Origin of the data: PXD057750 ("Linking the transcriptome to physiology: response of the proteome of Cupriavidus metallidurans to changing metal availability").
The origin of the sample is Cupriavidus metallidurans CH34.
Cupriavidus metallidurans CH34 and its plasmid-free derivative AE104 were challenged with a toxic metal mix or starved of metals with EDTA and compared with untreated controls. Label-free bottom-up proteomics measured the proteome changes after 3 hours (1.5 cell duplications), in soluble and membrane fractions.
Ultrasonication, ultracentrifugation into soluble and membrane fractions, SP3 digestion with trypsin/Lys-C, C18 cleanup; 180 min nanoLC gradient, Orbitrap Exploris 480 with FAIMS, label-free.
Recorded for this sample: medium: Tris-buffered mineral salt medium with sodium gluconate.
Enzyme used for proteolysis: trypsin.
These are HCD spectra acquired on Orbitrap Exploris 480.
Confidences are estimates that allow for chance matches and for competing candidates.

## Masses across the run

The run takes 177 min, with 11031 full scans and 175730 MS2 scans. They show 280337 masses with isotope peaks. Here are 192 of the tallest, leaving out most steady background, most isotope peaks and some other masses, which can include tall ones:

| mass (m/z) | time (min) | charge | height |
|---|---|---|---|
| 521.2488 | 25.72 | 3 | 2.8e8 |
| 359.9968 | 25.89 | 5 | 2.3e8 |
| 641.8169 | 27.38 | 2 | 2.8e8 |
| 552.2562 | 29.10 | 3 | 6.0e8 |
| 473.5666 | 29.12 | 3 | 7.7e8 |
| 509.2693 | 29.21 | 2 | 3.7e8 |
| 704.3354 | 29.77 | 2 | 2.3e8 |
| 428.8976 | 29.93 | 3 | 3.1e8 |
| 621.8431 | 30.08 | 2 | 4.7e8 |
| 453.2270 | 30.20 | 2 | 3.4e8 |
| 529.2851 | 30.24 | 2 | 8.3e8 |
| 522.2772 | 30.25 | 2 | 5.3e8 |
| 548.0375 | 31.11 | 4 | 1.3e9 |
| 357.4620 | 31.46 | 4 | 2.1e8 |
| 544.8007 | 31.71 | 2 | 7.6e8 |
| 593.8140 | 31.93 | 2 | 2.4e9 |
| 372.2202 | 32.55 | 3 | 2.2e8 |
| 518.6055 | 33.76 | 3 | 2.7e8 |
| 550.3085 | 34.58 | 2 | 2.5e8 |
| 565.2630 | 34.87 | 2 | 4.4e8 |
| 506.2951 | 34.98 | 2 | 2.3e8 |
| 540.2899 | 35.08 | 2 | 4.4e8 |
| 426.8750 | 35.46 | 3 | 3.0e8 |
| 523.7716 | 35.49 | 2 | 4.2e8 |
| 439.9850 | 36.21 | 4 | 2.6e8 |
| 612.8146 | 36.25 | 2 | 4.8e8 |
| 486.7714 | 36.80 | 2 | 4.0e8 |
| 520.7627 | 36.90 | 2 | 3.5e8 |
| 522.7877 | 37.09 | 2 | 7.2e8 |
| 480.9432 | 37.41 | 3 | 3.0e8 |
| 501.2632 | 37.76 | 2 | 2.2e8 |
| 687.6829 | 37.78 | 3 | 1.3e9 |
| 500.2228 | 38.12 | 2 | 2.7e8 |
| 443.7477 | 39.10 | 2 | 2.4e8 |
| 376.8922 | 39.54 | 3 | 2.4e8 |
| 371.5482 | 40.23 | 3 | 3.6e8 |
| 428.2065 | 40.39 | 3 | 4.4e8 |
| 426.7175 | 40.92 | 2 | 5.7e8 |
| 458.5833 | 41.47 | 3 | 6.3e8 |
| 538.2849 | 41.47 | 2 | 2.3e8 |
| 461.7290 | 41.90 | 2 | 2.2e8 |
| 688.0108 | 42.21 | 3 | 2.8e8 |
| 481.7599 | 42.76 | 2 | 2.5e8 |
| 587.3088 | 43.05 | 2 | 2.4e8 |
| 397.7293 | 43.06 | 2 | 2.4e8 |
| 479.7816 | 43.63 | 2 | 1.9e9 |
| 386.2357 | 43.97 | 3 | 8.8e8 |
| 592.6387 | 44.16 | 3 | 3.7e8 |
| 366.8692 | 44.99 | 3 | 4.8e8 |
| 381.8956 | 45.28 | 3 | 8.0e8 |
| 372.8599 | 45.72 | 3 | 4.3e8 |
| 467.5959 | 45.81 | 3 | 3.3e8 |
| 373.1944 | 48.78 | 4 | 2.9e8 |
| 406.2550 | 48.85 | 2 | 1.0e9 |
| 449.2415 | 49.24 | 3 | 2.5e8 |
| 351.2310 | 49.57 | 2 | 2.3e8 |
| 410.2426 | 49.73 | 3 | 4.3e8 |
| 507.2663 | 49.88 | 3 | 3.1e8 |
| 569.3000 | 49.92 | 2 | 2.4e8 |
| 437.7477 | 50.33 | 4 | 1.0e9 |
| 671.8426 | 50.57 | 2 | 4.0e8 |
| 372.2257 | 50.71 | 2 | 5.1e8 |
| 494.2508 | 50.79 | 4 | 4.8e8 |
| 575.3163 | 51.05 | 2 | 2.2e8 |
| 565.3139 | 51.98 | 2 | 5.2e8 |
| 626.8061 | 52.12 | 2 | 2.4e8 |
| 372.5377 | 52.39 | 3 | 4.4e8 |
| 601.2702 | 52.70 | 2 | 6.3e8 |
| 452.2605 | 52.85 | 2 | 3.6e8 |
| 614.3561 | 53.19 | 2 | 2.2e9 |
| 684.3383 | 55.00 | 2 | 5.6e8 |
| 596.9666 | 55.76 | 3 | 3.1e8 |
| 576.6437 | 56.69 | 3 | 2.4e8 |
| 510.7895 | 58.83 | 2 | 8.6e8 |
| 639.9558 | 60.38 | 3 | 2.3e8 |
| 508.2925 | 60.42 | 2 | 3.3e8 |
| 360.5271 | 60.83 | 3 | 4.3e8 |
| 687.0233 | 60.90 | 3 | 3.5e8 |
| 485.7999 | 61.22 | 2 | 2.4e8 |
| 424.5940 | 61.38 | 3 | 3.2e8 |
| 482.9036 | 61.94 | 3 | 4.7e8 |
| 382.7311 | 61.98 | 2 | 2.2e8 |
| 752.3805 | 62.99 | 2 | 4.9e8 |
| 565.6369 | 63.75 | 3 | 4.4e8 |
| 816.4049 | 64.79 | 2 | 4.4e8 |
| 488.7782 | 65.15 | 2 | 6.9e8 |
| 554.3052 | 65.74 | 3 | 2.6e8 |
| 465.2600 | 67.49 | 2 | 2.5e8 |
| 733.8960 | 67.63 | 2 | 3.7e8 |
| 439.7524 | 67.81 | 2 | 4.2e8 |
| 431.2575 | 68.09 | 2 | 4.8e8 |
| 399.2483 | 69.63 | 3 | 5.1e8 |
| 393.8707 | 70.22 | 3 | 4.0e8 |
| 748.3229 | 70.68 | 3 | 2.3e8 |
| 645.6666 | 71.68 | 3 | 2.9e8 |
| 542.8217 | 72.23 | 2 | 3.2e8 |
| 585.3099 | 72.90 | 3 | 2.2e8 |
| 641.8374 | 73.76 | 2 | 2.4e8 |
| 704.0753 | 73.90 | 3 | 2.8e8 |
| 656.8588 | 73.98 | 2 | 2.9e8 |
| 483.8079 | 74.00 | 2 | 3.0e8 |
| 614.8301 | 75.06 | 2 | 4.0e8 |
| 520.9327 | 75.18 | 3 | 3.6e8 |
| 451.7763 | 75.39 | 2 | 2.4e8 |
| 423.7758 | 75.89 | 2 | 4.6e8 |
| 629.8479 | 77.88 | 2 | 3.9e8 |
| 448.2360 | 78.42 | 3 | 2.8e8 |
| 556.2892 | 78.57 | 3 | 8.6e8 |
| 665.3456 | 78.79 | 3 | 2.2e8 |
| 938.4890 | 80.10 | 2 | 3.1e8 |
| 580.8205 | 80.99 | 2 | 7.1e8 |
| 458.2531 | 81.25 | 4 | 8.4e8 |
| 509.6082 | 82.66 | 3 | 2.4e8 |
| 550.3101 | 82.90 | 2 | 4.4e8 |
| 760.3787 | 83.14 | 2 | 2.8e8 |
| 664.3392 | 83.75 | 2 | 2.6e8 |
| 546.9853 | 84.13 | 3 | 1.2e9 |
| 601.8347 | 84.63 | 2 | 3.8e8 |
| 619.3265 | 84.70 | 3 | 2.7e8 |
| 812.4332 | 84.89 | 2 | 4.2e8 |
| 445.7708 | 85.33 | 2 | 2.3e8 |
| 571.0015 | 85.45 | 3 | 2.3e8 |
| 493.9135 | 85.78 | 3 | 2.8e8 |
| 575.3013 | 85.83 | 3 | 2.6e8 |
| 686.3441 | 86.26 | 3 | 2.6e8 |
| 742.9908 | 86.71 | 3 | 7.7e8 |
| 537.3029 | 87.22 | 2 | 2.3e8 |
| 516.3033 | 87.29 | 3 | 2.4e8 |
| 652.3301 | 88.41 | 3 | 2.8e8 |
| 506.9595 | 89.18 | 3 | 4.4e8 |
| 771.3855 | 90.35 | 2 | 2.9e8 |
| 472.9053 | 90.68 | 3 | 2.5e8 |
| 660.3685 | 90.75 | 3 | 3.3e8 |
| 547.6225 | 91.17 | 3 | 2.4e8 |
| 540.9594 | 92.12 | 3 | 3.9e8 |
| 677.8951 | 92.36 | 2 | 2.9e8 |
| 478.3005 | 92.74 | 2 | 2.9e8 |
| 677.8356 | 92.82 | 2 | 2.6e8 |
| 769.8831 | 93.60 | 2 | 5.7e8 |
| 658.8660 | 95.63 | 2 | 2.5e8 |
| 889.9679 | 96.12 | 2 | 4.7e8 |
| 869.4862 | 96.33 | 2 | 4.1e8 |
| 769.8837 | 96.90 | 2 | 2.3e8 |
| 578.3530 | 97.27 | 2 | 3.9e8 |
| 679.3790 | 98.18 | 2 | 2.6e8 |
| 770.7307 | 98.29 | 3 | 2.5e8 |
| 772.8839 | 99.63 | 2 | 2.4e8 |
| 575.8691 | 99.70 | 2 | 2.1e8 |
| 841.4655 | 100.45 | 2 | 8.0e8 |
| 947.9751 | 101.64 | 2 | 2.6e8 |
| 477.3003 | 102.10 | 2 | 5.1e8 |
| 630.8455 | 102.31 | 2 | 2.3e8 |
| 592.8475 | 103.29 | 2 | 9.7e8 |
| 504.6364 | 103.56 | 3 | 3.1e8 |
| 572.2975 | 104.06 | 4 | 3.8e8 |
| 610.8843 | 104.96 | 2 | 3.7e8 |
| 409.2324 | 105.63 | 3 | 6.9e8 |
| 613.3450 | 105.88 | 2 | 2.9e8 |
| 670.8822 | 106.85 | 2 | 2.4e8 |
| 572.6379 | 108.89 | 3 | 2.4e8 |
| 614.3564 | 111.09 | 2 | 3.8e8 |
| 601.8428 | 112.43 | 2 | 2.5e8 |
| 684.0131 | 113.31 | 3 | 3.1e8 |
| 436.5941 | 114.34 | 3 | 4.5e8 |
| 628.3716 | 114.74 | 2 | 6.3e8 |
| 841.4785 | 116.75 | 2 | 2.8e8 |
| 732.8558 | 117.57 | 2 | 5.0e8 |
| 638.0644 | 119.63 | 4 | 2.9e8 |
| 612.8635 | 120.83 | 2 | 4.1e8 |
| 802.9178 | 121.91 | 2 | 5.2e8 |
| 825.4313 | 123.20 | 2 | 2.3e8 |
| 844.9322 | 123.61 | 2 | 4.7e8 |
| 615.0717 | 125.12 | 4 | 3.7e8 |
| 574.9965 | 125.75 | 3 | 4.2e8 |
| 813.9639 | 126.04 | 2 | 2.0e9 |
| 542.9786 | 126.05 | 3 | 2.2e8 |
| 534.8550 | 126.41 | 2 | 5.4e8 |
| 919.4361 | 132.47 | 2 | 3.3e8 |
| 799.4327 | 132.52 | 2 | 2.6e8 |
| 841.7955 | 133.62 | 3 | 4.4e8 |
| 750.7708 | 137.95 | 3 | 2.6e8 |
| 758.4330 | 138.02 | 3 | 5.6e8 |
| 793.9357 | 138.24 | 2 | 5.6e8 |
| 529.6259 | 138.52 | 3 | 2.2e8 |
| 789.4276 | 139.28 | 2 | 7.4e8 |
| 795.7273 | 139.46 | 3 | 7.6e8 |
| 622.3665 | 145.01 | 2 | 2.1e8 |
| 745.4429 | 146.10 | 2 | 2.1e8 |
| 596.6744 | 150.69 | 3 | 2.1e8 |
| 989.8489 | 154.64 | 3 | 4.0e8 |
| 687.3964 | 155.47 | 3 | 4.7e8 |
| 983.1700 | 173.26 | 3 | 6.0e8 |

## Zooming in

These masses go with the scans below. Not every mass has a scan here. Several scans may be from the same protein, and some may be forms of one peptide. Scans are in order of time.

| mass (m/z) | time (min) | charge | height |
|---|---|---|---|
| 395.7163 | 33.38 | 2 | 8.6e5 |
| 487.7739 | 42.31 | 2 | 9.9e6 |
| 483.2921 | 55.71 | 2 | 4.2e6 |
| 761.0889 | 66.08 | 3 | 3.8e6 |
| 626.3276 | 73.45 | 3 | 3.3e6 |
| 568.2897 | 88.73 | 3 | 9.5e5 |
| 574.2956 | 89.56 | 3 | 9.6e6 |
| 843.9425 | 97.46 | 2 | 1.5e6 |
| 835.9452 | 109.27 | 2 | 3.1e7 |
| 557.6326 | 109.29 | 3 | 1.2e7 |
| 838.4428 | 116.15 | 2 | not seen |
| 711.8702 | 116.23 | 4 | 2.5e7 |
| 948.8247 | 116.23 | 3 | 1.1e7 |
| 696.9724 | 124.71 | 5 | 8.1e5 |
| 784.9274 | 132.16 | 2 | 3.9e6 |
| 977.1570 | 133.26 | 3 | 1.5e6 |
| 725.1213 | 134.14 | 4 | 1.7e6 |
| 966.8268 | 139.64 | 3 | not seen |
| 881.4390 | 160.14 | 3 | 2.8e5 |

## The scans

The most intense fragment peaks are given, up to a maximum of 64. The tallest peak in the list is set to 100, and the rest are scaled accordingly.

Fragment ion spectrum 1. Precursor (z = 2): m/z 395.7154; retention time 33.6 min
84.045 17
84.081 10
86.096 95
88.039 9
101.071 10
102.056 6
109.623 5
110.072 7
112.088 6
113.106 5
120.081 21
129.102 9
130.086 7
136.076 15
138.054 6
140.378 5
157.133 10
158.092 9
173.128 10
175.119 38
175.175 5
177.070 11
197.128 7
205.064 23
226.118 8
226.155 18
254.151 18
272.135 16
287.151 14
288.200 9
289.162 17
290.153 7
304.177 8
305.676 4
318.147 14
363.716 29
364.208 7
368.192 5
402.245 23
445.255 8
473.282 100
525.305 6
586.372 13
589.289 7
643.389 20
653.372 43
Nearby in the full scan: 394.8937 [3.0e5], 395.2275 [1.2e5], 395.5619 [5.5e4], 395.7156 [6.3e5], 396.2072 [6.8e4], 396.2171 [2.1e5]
What each peak is:
- 175.12: y1 +R
- 289.16: y2 +N
- 402.25: y3 +L
- 473.28: y4 +A
- 586.37: y5 +I
- 643.39: y6 +G
- 205.06: b2 +M(+15.99)G
- 318.15: b3 +I
- 158.09: y1-NH3
- 272.14: y2-NH3
- 254.15: b3-CH4SO
- 177.07: a2
- 290.15: a3
- 363.72: precursor-CH4SO(2+)
- 86.10: imm(L/I)
- 112.09: imm(R-NH3)
Top candidate: M(+15.99)GIALNR (almost certain)
From: Elongation factor G 1 (fusA1, Q1LI29) (or a close relative)

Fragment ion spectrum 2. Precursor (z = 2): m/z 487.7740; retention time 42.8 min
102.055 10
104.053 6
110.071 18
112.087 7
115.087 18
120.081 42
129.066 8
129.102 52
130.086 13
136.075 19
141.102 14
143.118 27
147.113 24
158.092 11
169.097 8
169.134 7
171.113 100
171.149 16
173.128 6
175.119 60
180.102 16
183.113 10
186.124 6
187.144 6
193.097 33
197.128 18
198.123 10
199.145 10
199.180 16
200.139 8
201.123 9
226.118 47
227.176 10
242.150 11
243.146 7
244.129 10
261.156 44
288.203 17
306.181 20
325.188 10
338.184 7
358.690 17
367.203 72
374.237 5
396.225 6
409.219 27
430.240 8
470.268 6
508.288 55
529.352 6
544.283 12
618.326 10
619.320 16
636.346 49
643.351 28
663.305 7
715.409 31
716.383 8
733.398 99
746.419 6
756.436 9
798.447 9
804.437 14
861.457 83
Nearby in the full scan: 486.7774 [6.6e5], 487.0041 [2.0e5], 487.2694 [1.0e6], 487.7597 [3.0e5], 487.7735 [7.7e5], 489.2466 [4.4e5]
What each peak is:
- 175.12: y1 +R
- 338.18: y2 +Y
- 409.22: y3 +A
- 508.29: y4 +V
- 636.35: y5 +Q
- 733.40: y6 +P
- 367.20: y6(2+)
- 804.44: y7 +A
- 861.46: y8 +G
- 171.11: b2 +IG
- 242.15: b3 +A
- 158.09: y1-NH3
- 619.32: y5-NH3
- 358.69: y6-NH3(2+)
- 143.12: a2
- 129.07: int(GA)
- 141.10: int(AP-CO)
- 169.10: int(AP)
- 198.12: int(PQ-CO)
- 226.12: int(PQ)
- 325.19: int(PQV)
- 396.23: int(APQV)
- 112.09: imm(R-NH3)
- 136.08: imm(Y)
Top candidate: IGAPQVAYR (almost certain)
From: Elongation factor G 1 (fusA1, Q1LI29)

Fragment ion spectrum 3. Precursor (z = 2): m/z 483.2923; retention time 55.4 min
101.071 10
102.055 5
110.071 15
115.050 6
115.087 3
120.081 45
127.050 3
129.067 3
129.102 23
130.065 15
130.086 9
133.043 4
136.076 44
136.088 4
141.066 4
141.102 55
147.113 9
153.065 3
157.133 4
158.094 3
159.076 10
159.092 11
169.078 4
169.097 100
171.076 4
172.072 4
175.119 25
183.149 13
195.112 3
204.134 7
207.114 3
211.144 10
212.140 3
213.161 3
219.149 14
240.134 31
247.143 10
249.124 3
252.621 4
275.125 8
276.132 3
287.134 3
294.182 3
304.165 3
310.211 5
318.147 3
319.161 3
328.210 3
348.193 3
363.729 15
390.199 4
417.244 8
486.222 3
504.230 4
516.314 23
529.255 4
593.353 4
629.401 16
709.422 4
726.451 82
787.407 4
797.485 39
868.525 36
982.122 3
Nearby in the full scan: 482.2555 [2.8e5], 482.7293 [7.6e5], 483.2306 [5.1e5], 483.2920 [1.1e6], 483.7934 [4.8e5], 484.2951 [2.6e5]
What each peak is:
- 175.12: y1 +R
- 304.17: y2 +E
- 417.24: y3 +L
- 516.31: y4 +V
- 629.40: y5 +I
- 726.45: y6 +P
- 363.73: y6(2+)
- 797.49: y7 +A
- 868.53: y8 +A
- 169.10: b2 +PA
- 240.13: b3 +A
- 158.09: y1-NH3
- 287.13: y2-NH3
- 709.42: y6-NH3
- 141.10: a2
- 212.14: a3
- 183.15: int(PI-CO)
- 211.14: int(PI)
- 213.16: int(IV)
- 310.21: int(PIV)
- 102.06: imm(E)
Top candidate: PAAPIVLER (almost certain)
From: Elongation factor G 1 (fusA1, Q1LI29)

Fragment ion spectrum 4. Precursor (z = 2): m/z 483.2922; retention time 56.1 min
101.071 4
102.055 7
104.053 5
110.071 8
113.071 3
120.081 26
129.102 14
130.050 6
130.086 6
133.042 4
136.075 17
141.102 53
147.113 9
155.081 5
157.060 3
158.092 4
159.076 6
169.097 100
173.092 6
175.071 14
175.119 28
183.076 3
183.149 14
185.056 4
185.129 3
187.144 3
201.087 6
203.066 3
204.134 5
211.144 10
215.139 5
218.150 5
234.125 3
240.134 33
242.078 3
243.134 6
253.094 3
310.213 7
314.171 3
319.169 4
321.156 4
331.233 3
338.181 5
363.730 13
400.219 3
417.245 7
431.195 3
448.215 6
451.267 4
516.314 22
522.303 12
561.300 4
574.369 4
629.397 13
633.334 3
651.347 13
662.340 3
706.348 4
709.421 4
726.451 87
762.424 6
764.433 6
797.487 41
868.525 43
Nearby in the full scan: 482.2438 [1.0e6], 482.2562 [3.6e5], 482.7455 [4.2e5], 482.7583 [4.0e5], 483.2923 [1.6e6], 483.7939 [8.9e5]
Same precursor as scan 3. The peaks in common include that scan's y1, y3, y4, y5, y6, y6(2+), y7 and y8.
What each peak is:
- 175.12: y1 +R
- 417.25: y3 +LE
- 516.31: y4 +V
- 629.40: y5 +I
- 726.45: y6 +P
- 363.73: y6(2+)
- 797.49: y7 +A
- 868.53: y8 +A
- 169.10: b2 +PA
- 240.13: b3 +A
- 158.09: y1-NH3
- 400.22: y3-NH3
- 709.42: y6-NH3
- 141.10: a2
- 183.15: int(PI-CO)
- 211.14: int(PI)
- 215.14: int(LE-CO)
- 243.13: int(LE)
- 310.21: int(PIV)
- 102.06: imm(E)
Top candidate: PAAPIVLER (almost certain)
From: Elongation factor G 1 (fusA1, Q1LI29)

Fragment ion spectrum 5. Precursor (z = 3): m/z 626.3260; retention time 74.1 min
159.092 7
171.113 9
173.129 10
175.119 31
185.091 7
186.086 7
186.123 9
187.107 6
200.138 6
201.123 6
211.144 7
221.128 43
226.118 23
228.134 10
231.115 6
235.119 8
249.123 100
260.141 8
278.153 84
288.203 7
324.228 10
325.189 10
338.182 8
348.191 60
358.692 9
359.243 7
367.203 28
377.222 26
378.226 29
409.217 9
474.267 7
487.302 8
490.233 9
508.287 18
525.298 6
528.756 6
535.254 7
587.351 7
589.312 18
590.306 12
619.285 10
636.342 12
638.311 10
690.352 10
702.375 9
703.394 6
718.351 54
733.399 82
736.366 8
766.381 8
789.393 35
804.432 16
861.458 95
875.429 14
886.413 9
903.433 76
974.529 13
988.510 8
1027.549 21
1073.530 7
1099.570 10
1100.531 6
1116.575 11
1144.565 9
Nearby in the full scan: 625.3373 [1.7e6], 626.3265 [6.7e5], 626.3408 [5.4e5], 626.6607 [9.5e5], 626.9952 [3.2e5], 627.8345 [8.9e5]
Against scan 2, this peptide measures about 902.42 Da heavier. The peaks in common include that scan's y2, y3, y4, y5, y6, y6(2+), y7 and y8. Shifted by that mass: that scan's b2 to 1073.53 (b10 here), b3 to 1144.57 (b11 here).
What each peak is:
- 175.12: y1 +R
- 338.18: y2 +Y
- 409.22: y3 +A
- 508.29: y4 +V
- 636.34: y5 +Q
- 733.40: y6 +P
- 367.20: y6(2+)
- 804.43: y7 +A
- 861.46: y8 +G
- 974.53: y9 +I
- 490.23: b4
- 589.31: b5 +V
- 718.35: b6 +E
- 789.39: b7 +A
- 903.43: b8 +N
- 1073.53: b10 +IG
- 1144.57: b11 +A
- 358.69: y6-NH3(2+)
- 886.41: b8-NH3
- 528.76: b10-NH3(2+)
- 690.35: a6
- 1116.58: a11
- 171.11: int(IG)
- 186.09: int(AN)
- 200.14: int(NI-CO)
- 226.12: int(PQ)
- 228.13: int(NI)
- 325.19: int(PQV)
Top candidate: REFGVEANIGAPQVAYR (almost certain)
From: Elongation factor G 1 (fusA1, Q1LI29)

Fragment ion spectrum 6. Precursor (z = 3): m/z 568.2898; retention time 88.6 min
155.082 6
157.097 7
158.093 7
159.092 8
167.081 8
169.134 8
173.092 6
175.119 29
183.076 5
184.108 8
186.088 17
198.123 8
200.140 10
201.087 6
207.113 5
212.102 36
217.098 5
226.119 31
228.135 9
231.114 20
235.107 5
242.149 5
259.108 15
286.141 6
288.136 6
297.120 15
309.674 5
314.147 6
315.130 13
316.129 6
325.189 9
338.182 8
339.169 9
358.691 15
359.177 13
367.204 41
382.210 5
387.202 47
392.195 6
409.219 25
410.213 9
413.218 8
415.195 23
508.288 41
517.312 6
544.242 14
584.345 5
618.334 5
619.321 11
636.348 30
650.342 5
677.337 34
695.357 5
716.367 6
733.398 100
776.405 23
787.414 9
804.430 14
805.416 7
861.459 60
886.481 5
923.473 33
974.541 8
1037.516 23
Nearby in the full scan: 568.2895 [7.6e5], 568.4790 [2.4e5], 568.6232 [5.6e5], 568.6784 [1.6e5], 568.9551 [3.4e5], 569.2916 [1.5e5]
Relative to scan 5, this peptide measures about 174.11 Da lighter. Shared peaks include scan 5's y3, y4, y5, y6, y6(2+), y7, y8 and y9. Shifted by that mass: scan 5's b4 to 316.13 (b3 here), b5 to 415.20 (b4 here), b6 to 544.24 (b5 here).
What each peak is:
- 175.12: y1 +R
- 338.18: y2 +Y
- 409.22: y3 +A
- 508.29: y4 +V
- 636.35: y5 +Q
- 733.40: y6 +P
- 367.20: y6(2+)
- 804.43: y7 +A
- 861.46: y8 +G
- 974.54: y9 +I
- 259.11: b2 +(-18.01)-EF
- 316.13: b3 +G
- 415.20: b4 +V
- 544.24: b5 +E
- 158.09: y1-NH3
- 392.20: y3-NH3
- 619.32: y5-NH3
- 716.37: y6-NH3
- 358.69: y6-NH3(2+)
- 787.41: y7-NH3
- 231.11: a2
- 288.14: a3
- 387.20: a4
- 157.10: int(GV)
- 173.09: int(EA-CO)
- 183.08: int(EA-H2O)
- 186.09: int(AN)
- 198.12: int(PQ-CO)
- 200.14: int(NI-CO)
- 201.09: int(EA)
- 207.11: int(AY-CO)
- 226.12: int(PQ)
- 228.14: int(NI)
- 235.11: int(AY)
- 242.15: int(IGA)
- 286.14: int(GVE)
- 297.12: int(EAN-H2O)
- 315.13: int(EAN)
- 325.19: int(PQV)
Top candidate: (-18.01)-EFGVEANIGAPQVAYR (more likely than not)
From: Elongation factor G 1 (fusA1, Q1LI29), if the peptide is right

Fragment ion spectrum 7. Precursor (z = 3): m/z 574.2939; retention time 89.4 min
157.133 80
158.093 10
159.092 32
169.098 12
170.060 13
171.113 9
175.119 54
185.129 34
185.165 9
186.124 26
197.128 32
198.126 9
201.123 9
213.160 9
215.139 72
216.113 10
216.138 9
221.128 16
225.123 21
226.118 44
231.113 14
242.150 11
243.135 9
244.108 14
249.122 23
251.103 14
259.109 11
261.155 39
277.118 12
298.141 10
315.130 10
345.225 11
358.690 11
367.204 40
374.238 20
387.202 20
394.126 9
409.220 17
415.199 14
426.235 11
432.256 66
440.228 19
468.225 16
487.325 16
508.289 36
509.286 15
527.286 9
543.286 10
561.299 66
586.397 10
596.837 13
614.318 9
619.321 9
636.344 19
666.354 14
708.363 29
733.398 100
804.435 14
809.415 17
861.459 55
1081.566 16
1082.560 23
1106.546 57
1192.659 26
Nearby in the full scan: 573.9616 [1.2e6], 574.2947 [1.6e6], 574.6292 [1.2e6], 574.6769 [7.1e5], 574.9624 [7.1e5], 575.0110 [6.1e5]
Against scan 5, this peptide measures about 156.10 Da lighter. Recurring here: scan 5's y1, y3, y4, y5, y6, y6(2+), y7 and y8.
What each peak is:
- 175.12: y1 +R
- 409.22: y3 +AY
- 508.29: y4 +V
- 636.34: y5 +Q
- 733.40: y6 +P
- 367.20: y6(2+)
- 804.44: y7 +A
- 861.46: y8 +G
- 277.12: b2 +EF
- 158.09: y1-NH3
- 619.32: y5-NH3
- 358.69: y6-NH3(2+)
- 259.11: b2-H2O
- 415.20: b4-H2O
- 249.12: a2
- 226.12: int(GAP)
- 242.15: int(IGA)
- 315.13: int(EAN)
Top candidate: EFGVEANIGAPQVAYR (almost certain)
From: Elongation factor G 1 (fusA1, Q1LI29)

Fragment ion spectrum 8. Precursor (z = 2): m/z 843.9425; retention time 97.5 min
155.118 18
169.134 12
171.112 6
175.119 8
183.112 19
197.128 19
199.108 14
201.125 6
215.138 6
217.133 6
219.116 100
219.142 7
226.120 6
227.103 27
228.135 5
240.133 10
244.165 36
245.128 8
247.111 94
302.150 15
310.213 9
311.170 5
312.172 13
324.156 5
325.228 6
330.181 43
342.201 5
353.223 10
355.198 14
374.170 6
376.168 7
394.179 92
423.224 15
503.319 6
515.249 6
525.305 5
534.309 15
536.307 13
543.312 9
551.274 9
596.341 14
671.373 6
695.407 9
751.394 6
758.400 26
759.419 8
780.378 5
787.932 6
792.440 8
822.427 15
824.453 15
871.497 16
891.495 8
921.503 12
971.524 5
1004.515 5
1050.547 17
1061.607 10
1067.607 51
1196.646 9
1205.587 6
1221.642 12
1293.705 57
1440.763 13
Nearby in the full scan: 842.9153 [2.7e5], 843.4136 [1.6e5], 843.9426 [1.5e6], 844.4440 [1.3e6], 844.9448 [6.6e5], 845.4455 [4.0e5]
What each peak is:
- 244.17: y2 +PK
- 543.31: y5 +AVE
- 671.37: y6 +Q
- 758.40: y7 +S
- 871.50: y8 +I
- 1067.61: y10 +PV
- 534.31: y10(2+)
- 1196.65: y11 +E
- 1293.71: y12 +P
- 1440.76: y13 +F
- 247.11: b2 +M(+15.99)V
- 394.18: b3 +F
- 355.20: y3-H2O
- 525.31: y5-H2O
- 183.11: b2-CH4SO
- 330.18: b3-CH4SO
- 376.17: b3-H2O
- 219.12: a2
- 169.13: int(PV-CO)
- 171.11: int(AV)
- 197.13: int(PV)
- 199.11: int(PE-CO)
- 201.13: int(IS)
- 217.13: int(FP-CO)
- 227.10: int(PE)
- 245.13: int(FP)
- 310.21: int(PVI)
- 324.16: int(PEP)
- 374.17: int(FPE)
- 423.22: int(PEPV)
- 536.31: int(PEPVI)
- 596.34: int(PVISQA)
Top candidate: M(+15.99)VFPEPVISQAVEPK (almost certain)
From: Elongation factor G 1 (fusA1, Q1LI29)

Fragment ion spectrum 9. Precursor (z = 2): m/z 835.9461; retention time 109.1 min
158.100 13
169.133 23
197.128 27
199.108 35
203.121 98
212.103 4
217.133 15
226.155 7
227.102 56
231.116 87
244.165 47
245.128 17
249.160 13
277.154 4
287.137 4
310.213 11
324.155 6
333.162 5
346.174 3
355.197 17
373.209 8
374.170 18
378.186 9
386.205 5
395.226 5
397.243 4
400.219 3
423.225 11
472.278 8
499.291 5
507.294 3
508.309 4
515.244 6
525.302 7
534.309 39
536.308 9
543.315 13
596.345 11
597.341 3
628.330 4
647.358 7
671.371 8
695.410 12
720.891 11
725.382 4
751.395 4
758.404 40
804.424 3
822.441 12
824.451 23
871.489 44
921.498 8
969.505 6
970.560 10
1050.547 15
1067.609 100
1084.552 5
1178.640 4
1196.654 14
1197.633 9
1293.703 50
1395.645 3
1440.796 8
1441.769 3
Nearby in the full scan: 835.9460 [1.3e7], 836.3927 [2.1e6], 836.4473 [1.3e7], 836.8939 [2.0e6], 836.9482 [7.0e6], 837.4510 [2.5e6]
Relative to scan 8, the neutral mass is about 15.99 Da lighter. Shared peaks include scan 8's y5, y6, y7, y8, y10, y10(2+), y11 and y12. Moved by the same mass: that scan's b2 to 231.12, b3 to 378.19.
What each peak is:
- 244.17: y2 +PK
- 373.21: y3 +E
- 472.28: y4 +V
- 543.32: y5 +A
- 671.37: y6 +Q
- 758.40: y7 +S
- 871.49: y8 +I
- 970.56: y9 +V
- 1067.61: y10 +P
- 534.31: y10(2+)
- 1196.65: y11 +E
- 1293.70: y12 +P
- 647.36: y12(2+)
- 720.89: y13(2+) +F
- 231.12: b2 +MV
- 378.19: b3 +F
- 226.16: y2-H2O
- 355.20: y3-H2O
- 525.30: y5-H2O
- 1178.64: y11-H2O
- 203.12: a2
- 169.13: int(PV-CO)
- 197.13: int(PV)
- 199.11: int(PE-CO)
- 217.13: int(FP-CO)
- 227.10: int(PE)
- 245.13: int(FP)
- 287.14: int(SQA)
- 310.21: int(PVI)
- 324.16: int(PEP)
- 374.17: int(FPE)
- 386.21: int(SQAV)
- 397.24: int(PVIS)
- 400.22: int(ISQA)
- 423.23: int(PEPV)
- 536.31: int(PEPVI)
- 596.35: int(PVISQA)
Top candidate: MVFPEPVISQAVEPK (almost certain)
From: Elongation factor G 1 (fusA1, Q1LI29)

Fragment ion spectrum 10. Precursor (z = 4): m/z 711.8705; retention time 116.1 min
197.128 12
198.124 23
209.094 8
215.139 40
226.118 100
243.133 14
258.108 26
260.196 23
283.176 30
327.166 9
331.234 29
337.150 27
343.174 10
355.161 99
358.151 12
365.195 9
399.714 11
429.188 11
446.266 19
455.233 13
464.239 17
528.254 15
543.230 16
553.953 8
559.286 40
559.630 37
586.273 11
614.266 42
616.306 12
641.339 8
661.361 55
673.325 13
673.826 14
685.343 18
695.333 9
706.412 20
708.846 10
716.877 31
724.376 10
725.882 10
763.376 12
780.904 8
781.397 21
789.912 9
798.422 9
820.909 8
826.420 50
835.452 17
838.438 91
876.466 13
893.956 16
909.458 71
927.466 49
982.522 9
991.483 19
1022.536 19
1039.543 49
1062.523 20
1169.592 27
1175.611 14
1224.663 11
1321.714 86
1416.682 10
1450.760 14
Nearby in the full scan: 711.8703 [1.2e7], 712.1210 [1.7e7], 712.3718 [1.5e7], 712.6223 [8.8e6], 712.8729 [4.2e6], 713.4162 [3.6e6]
What each peak is:
- 260.20: y2 +IK
- 331.23: y3 +A
- 706.41: y6 +FID
- 835.45: y7 +E
- 982.52: y8 +F
- 1039.54: y9 +G
- 1224.66: y11 +GK
- 1321.71: y12 +P
- 661.36: y12(2+)
- 1450.76: y13 +E
- 725.88: y13(2+)
- 789.91: y14(2+) +Q
- 838.44: y15(2+) +P
- 543.23: b5
- 614.27: b6 +A
- 826.42: b8 +VI
- 927.47: b9 +T
- 464.24: b9(2+)
- 1169.59: b11 +LE
- 716.88: y13-H2O(2+)
- 780.90: y14-H2O(2+)
- 781.40: y14-NH3(2+)
- 893.96: y16-H2O(2+)
- 909.46: b9-H2O
- 455.23: b9-H2O(2+)
- 1022.54: b10-H2O
- 586.27: a6
- 798.42: a8
- 197.13: int(IT-H2O)
- 198.12: int(PQ-CO)
- 215.14: int(IT)
- 226.12: int(PQ)
- 243.13: int(LE)
- 258.11: int(QE)
- 283.18: int(PGK)
- 337.15: int(EPQ-H2O)
- 355.16: int(EPQ)
- 358.15: int(YGH)
- 365.20: int(GHAV)
- 429.19: int(YGHA)
- 616.31: int(PGKGFE)
Top candidate: GQYGHAVITLEPQEPGKGFEFIDAIK (almost certain)
From: Elongation factor G 1 (fusA1, Q1LI29)

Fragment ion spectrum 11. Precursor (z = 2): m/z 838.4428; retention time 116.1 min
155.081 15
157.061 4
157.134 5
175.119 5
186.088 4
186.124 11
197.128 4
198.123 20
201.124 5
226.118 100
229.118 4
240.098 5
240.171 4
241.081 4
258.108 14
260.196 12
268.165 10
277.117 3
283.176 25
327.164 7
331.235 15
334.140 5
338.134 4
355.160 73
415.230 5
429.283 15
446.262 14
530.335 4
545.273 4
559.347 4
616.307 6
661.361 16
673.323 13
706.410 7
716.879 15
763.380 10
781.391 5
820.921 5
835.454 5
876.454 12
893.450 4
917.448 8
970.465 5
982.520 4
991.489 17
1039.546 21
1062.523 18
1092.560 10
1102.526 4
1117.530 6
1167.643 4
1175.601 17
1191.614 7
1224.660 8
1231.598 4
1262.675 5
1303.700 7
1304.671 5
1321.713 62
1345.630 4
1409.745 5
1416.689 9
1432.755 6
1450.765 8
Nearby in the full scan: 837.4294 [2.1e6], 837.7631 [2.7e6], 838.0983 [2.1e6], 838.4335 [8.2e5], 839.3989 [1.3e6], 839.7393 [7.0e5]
Relative to scan 10, the neutral mass is about 1168.58 Da lighter. Shared peaks include that scan's y6, y7, y8, y9, y11, y12, y12(2+) and y13.
What each peak is:
- 260.20: y2 +IK
- 331.24: y3 +A
- 446.26: y4 +D
- 559.35: y5 +I
- 706.41: y6 +F
- 835.45: y7 +E
- 982.52: y8 +F
- 1039.55: y9 +G
- 1167.64: y10 +K
- 1224.66: y11 +G
- 1321.71: y12 +P
- 661.36: y12(2+)
- 1450.77: y13 +E
- 226.12: b2 +PQ
- 355.16: b3 +E
- 970.47: b9
- 1117.53: b10 +F
- 1345.63: b12 +ID
- 673.32: b12(2+)
- 1416.69: b13 +A
- 1303.70: y12-H2O
- 1304.67: y12-NH3
- 1432.76: y13-H2O
- 716.88: y13-H2O(2+)
- 781.39: y14-NH3(2+)
- 338.13: b3-NH3
- 198.12: a2
- 327.16: a3
- 155.08: int(PG)
- 186.12: int(GK)
- 201.12: int(ID-CO)
- 229.12: int(ID)
- 240.10: int(QE-H2O)
- 258.11: int(QE)
- 277.12: int(FE)
- 283.18: int(PGK)
- 334.14: int(GFE)
- 616.31: int(PGKGFE)
Top candidate: PQEPGKGFEFIDAIK (highly likely)
From: Elongation factor G 1 (fusA1, Q1LI29)

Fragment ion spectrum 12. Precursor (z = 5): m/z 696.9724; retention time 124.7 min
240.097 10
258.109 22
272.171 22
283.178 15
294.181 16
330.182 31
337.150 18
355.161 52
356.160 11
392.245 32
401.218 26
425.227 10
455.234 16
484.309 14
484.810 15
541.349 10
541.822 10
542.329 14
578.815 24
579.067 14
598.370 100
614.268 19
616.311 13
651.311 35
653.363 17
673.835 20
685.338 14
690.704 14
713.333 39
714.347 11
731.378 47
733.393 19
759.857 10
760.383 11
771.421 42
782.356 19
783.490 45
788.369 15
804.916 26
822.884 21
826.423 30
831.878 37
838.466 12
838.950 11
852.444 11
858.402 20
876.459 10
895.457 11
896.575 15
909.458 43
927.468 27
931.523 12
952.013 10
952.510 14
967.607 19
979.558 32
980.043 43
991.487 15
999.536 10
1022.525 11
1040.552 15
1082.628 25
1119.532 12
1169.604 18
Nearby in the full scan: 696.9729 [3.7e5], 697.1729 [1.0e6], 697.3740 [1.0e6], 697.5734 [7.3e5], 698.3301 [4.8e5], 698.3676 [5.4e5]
What each peak is:
- 272.17: y2 +PR
- 541.35: y5 +GVI
- 598.37: y6 +G
- 783.49: y7 +K(+57.02)
- 392.25: y7(2+)
- 896.58: y8 +I
- 967.61: y9 +A
- 484.31: y9(2+)
- 1082.63: y10 +D
- 541.82: y10(2+)
- 838.47: y15(2+)
- 979.56: y18(2+) +PGK
- 653.36: y18(3+)
- 771.42: y21(3+) +PQE
- 614.27: b6
- 713.33: b7 +V
- 826.42: b8 +I
- 927.47: b9 +T
- 1040.55: b10 +L
- 1169.60: b11 +E
- 909.46: b9-H2O
- 455.23: b9-H2O(2+)
- 1022.53: b10-H2O
- 240.10: int(QE-H2O)
- 258.11: int(QE)
- 283.18: int(PGK)
- 337.15: int(EPQ-H2O)
- 355.16: int(EPQ)
- 616.31: int(PGKGFE)
- 484.81: y9(2+) 13C
Top candidate: GQYGHAVITLEPQEPGKGFEFIDAIK(+57.02)GGVIPR (about even)
From: Elongation factor G 1 (fusA1, Q1LI29), if the peptide is right

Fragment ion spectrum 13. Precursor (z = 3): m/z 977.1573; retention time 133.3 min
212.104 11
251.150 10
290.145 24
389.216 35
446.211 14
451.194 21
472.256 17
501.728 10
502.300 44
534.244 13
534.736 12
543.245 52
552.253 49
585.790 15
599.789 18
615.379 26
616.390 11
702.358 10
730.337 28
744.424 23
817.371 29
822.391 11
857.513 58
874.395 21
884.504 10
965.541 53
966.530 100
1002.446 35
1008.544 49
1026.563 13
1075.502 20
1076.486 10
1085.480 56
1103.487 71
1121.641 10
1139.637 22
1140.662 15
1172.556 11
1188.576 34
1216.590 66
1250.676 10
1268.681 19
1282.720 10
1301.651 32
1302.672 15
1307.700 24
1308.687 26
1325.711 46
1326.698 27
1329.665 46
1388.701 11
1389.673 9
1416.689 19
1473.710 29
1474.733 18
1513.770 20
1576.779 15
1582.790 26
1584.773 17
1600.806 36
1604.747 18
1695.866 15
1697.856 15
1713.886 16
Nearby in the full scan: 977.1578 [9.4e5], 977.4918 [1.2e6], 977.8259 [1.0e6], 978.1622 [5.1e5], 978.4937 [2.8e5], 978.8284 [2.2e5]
What each peak is:
- 290.15: y2 +DR
- 389.22: y3 +V
- 502.30: y4 +L
- 615.38: y5 +I
- 744.42: y6 +E
- 857.51: y7 +L
- 1513.77: y13
- 1600.81: y14 +S
- 1713.89: y15 +I
- 472.26: b4
- 730.34: b6 +EE
- 817.37: b7 +S
- 874.40: b8 +G
- 1002.45: b9 +Q
- 501.73: b9(2+)
- 1103.49: b10 +T
- 552.25: b10(2+)
- 1216.59: b11 +I
- 1329.67: b12 +I
- 1416.69: b13 +S
- 1473.71: b14 +G
- 1582.79: y14-H2O
- 1695.87: y15-H2O
- 1085.48: b10-H2O
- 543.25: b10-H2O(2+)
- 599.79: b11-H2O(2+)
- 1075.50: a10
- 1388.70: a13
Top candidate: VRTDEESGQTIISGM(+15.99)GELH(+15.99)LEILVDR (more likely than not)
From: Elongation factor G 1 (fusA1, Q1LI29), if the peptide is right

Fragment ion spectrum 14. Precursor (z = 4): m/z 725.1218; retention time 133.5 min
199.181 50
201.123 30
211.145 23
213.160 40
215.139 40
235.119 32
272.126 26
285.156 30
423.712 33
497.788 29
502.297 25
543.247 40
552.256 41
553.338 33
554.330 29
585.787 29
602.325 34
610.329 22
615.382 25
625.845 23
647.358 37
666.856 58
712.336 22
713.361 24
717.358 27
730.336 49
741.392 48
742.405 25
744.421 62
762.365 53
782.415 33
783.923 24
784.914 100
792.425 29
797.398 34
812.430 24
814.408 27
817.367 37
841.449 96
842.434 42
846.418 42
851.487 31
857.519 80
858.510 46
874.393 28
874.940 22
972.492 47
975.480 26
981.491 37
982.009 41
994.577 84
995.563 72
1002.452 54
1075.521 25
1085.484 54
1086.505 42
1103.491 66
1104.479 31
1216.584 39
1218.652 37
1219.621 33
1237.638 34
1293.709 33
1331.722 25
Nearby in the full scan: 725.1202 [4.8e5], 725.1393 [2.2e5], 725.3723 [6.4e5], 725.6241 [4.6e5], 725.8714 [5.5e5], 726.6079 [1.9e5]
What each peak is:
- 502.30: y4
- 615.38: y5 +I
- 744.42: y6 +E
- 857.52: y7 +L
- 994.58: y8 +H
- 497.79: y8(2+)
- 554.33: y9(2+) +L
- 1293.71: y11 +GE
- 647.36: y11(2+)
- 741.39: y13(2+) +GM
- 784.91: y14(2+) +S
- 841.45: y15(2+) +I
- 730.34: b6
- 817.37: b7 +S
- 874.39: b8 +G
- 1002.45: b9 +Q
- 1103.49: b10 +T
- 552.26: b10(2+)
- 1216.58: b11 +I
- 610.33: y10-NH3(2+)
- 712.34: b6-H2O
- 1085.48: b10-H2O
- 543.25: b10-H2O(2+)
- 201.12: int(IS)
- 213.16: int(LV)
- 215.14: int(TI)
Top candidate: VRTDEESGQTIISGMGELHLEILVDR (almost certain)
From: Elongation factor G 1 (fusA1, Q1LI29)
Further peaks fit a co-eluting peptide: KPEVVVC(+57.02)YLATAPHIFVPIC(+57.02)EQLGR/4 at m/z 724.89, with b5 553.34, y5 602.33, b7 812.43, y8 972.49

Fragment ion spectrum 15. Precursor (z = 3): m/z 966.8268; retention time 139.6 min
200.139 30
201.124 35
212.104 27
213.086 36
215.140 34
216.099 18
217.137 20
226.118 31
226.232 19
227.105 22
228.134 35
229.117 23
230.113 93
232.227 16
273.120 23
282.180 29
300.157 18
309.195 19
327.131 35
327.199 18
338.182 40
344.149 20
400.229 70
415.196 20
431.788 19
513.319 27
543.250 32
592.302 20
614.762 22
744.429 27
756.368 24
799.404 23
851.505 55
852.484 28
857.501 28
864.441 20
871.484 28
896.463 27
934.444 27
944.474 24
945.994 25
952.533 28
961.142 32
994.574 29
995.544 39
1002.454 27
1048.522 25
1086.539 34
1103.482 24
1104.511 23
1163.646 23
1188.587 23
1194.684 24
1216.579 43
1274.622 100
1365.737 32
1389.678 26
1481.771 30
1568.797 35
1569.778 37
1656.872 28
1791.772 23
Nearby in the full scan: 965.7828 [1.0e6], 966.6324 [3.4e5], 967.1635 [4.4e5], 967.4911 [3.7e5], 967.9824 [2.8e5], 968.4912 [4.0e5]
What each peak is:
- 744.43: y6
- 857.50: y7 +L
- 994.57: y8 +H
- 1481.77: y13
- 1568.80: y14 +S
- 1002.45: b9
- 1103.48: b10 +T
- 1216.58: b11 +I
- 273.12: y2-NH3
- 543.25: b10-H2O(2+)
- 1188.59: a11
Top candidate: VRTDEESGQTIISGMGELHLEILVDR at M+1 (highly likely)
From: Elongation factor G 1 (fusA1, Q1LI29)

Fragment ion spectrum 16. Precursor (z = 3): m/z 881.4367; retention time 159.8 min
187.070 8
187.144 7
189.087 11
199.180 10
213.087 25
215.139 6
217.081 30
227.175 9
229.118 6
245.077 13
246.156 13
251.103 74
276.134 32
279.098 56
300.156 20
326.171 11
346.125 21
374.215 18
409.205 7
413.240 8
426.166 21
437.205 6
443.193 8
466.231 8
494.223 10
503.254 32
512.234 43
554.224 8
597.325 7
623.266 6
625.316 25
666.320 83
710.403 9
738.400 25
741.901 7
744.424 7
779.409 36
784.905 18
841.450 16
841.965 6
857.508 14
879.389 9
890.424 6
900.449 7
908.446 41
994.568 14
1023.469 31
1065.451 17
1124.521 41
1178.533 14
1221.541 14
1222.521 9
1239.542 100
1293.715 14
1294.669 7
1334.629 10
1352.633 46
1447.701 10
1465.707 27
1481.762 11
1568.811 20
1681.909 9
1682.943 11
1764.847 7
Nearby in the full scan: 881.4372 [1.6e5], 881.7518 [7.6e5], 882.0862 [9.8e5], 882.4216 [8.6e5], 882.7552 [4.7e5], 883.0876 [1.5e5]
Relative to scan 14, the neutral mass is about 255.17 Da lighter. Shared peaks include that scan's y6, y7, y8, y11, y14(2+) and y15(2+).
What each peak is:
- 744.42: y6
- 857.51: y7 +L
- 994.57: y8 +H
- 1293.72: y11 +GEL
- 1481.76: y13 +GM
- 1568.81: y14 +S
- 784.91: y14(2+)
- 1681.91: y15 +I
- 841.45: y15(2+)
- 217.08: b2 +TD
- 346.13: b3 +E
- 189.09: a2
Top candidate: TDEESGQTIISGMGELHLEILVDR (highly likely)
From: Elongation factor G 1 (fusA1, Q1LI29) (or a close relative)
Further peaks fit a co-eluting peptide: DYFQPDIGEILIDTDEIYEQAR/3 at m/z 881.75, with y2 246.16, b2 279.10, y3 374.22, b3 426.17, y4 503.25, b4 554.22, y5 666.32, y6 779.41, b7 879.39, y7 908.45, y8 1023.47, b9 1065.45, y9 1124.52, b10 1178.53, y10 1239.54, y11 1352.63, y12 1465.71

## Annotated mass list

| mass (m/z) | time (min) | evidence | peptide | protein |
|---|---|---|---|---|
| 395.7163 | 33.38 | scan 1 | M(+15.99)GIALNR | fusA1 (or a close relative) |
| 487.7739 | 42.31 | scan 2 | IGAPQVAYR | fusA1 |
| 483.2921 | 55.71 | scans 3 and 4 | PAAPIVLER | fusA1 |
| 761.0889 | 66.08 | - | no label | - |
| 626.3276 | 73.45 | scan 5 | REFGVEANIGAPQVAYR | fusA1 |
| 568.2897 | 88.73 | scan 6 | (-18.01)-EFGVEANIGAPQVAYR (uncertain) | fusA1, if the peptide is right |
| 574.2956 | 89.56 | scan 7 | EFGVEANIGAPQVAYR | fusA1 |
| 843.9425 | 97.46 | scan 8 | M(+15.99)VFPEPVISQAVEPK | fusA1 |
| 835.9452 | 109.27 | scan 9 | MVFPEPVISQAVEPK | fusA1 |
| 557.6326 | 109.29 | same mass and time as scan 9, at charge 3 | MVFPEPVISQAVEPK | fusA1 |
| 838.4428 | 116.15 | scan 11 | PQEPGKGFEFIDAIK | fusA1 |
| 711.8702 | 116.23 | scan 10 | GQYGHAVITLEPQEPGKGFEFIDAIK | fusA1 |
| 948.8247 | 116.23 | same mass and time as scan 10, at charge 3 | GQYGHAVITLEPQEPGKGFEFIDAIK | fusA1 |
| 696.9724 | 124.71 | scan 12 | GQYGHAVITLEPQEPGKGFEFIDAIK(+57.02)GGVIPR (only a guess) | fusA1, if the peptide is right |
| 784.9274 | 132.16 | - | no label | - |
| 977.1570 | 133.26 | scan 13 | VRTDEESGQTIISGM(+15.99)GELH(+15.99)LEILVDR (uncertain) | fusA1, if the peptide is right |
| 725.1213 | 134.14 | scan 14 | VRTDEESGQTIISGMGELHLEILVDR | fusA1 |
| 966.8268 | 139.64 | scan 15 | VRTDEESGQTIISGMGELHLEILVDR at M+1 | fusA1 |
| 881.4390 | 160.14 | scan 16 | TDEESGQTIISGMGELHLEILVDR | fusA1 (or a close relative) |

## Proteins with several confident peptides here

- Scans 1, 2, 3, 4, 5, 7, 8, 9, 10, 11, 14, 15 and 16: 10 peptides of Elongation factor G 1 (fusA1, Q1LI29). These scans cover residues 400-423, 431-437, 447-472, 475-491 and 513-538 of its 703 residues. 2 of the peptides could also come from a close relative. Scans 6, 12 and 13 may belong here too.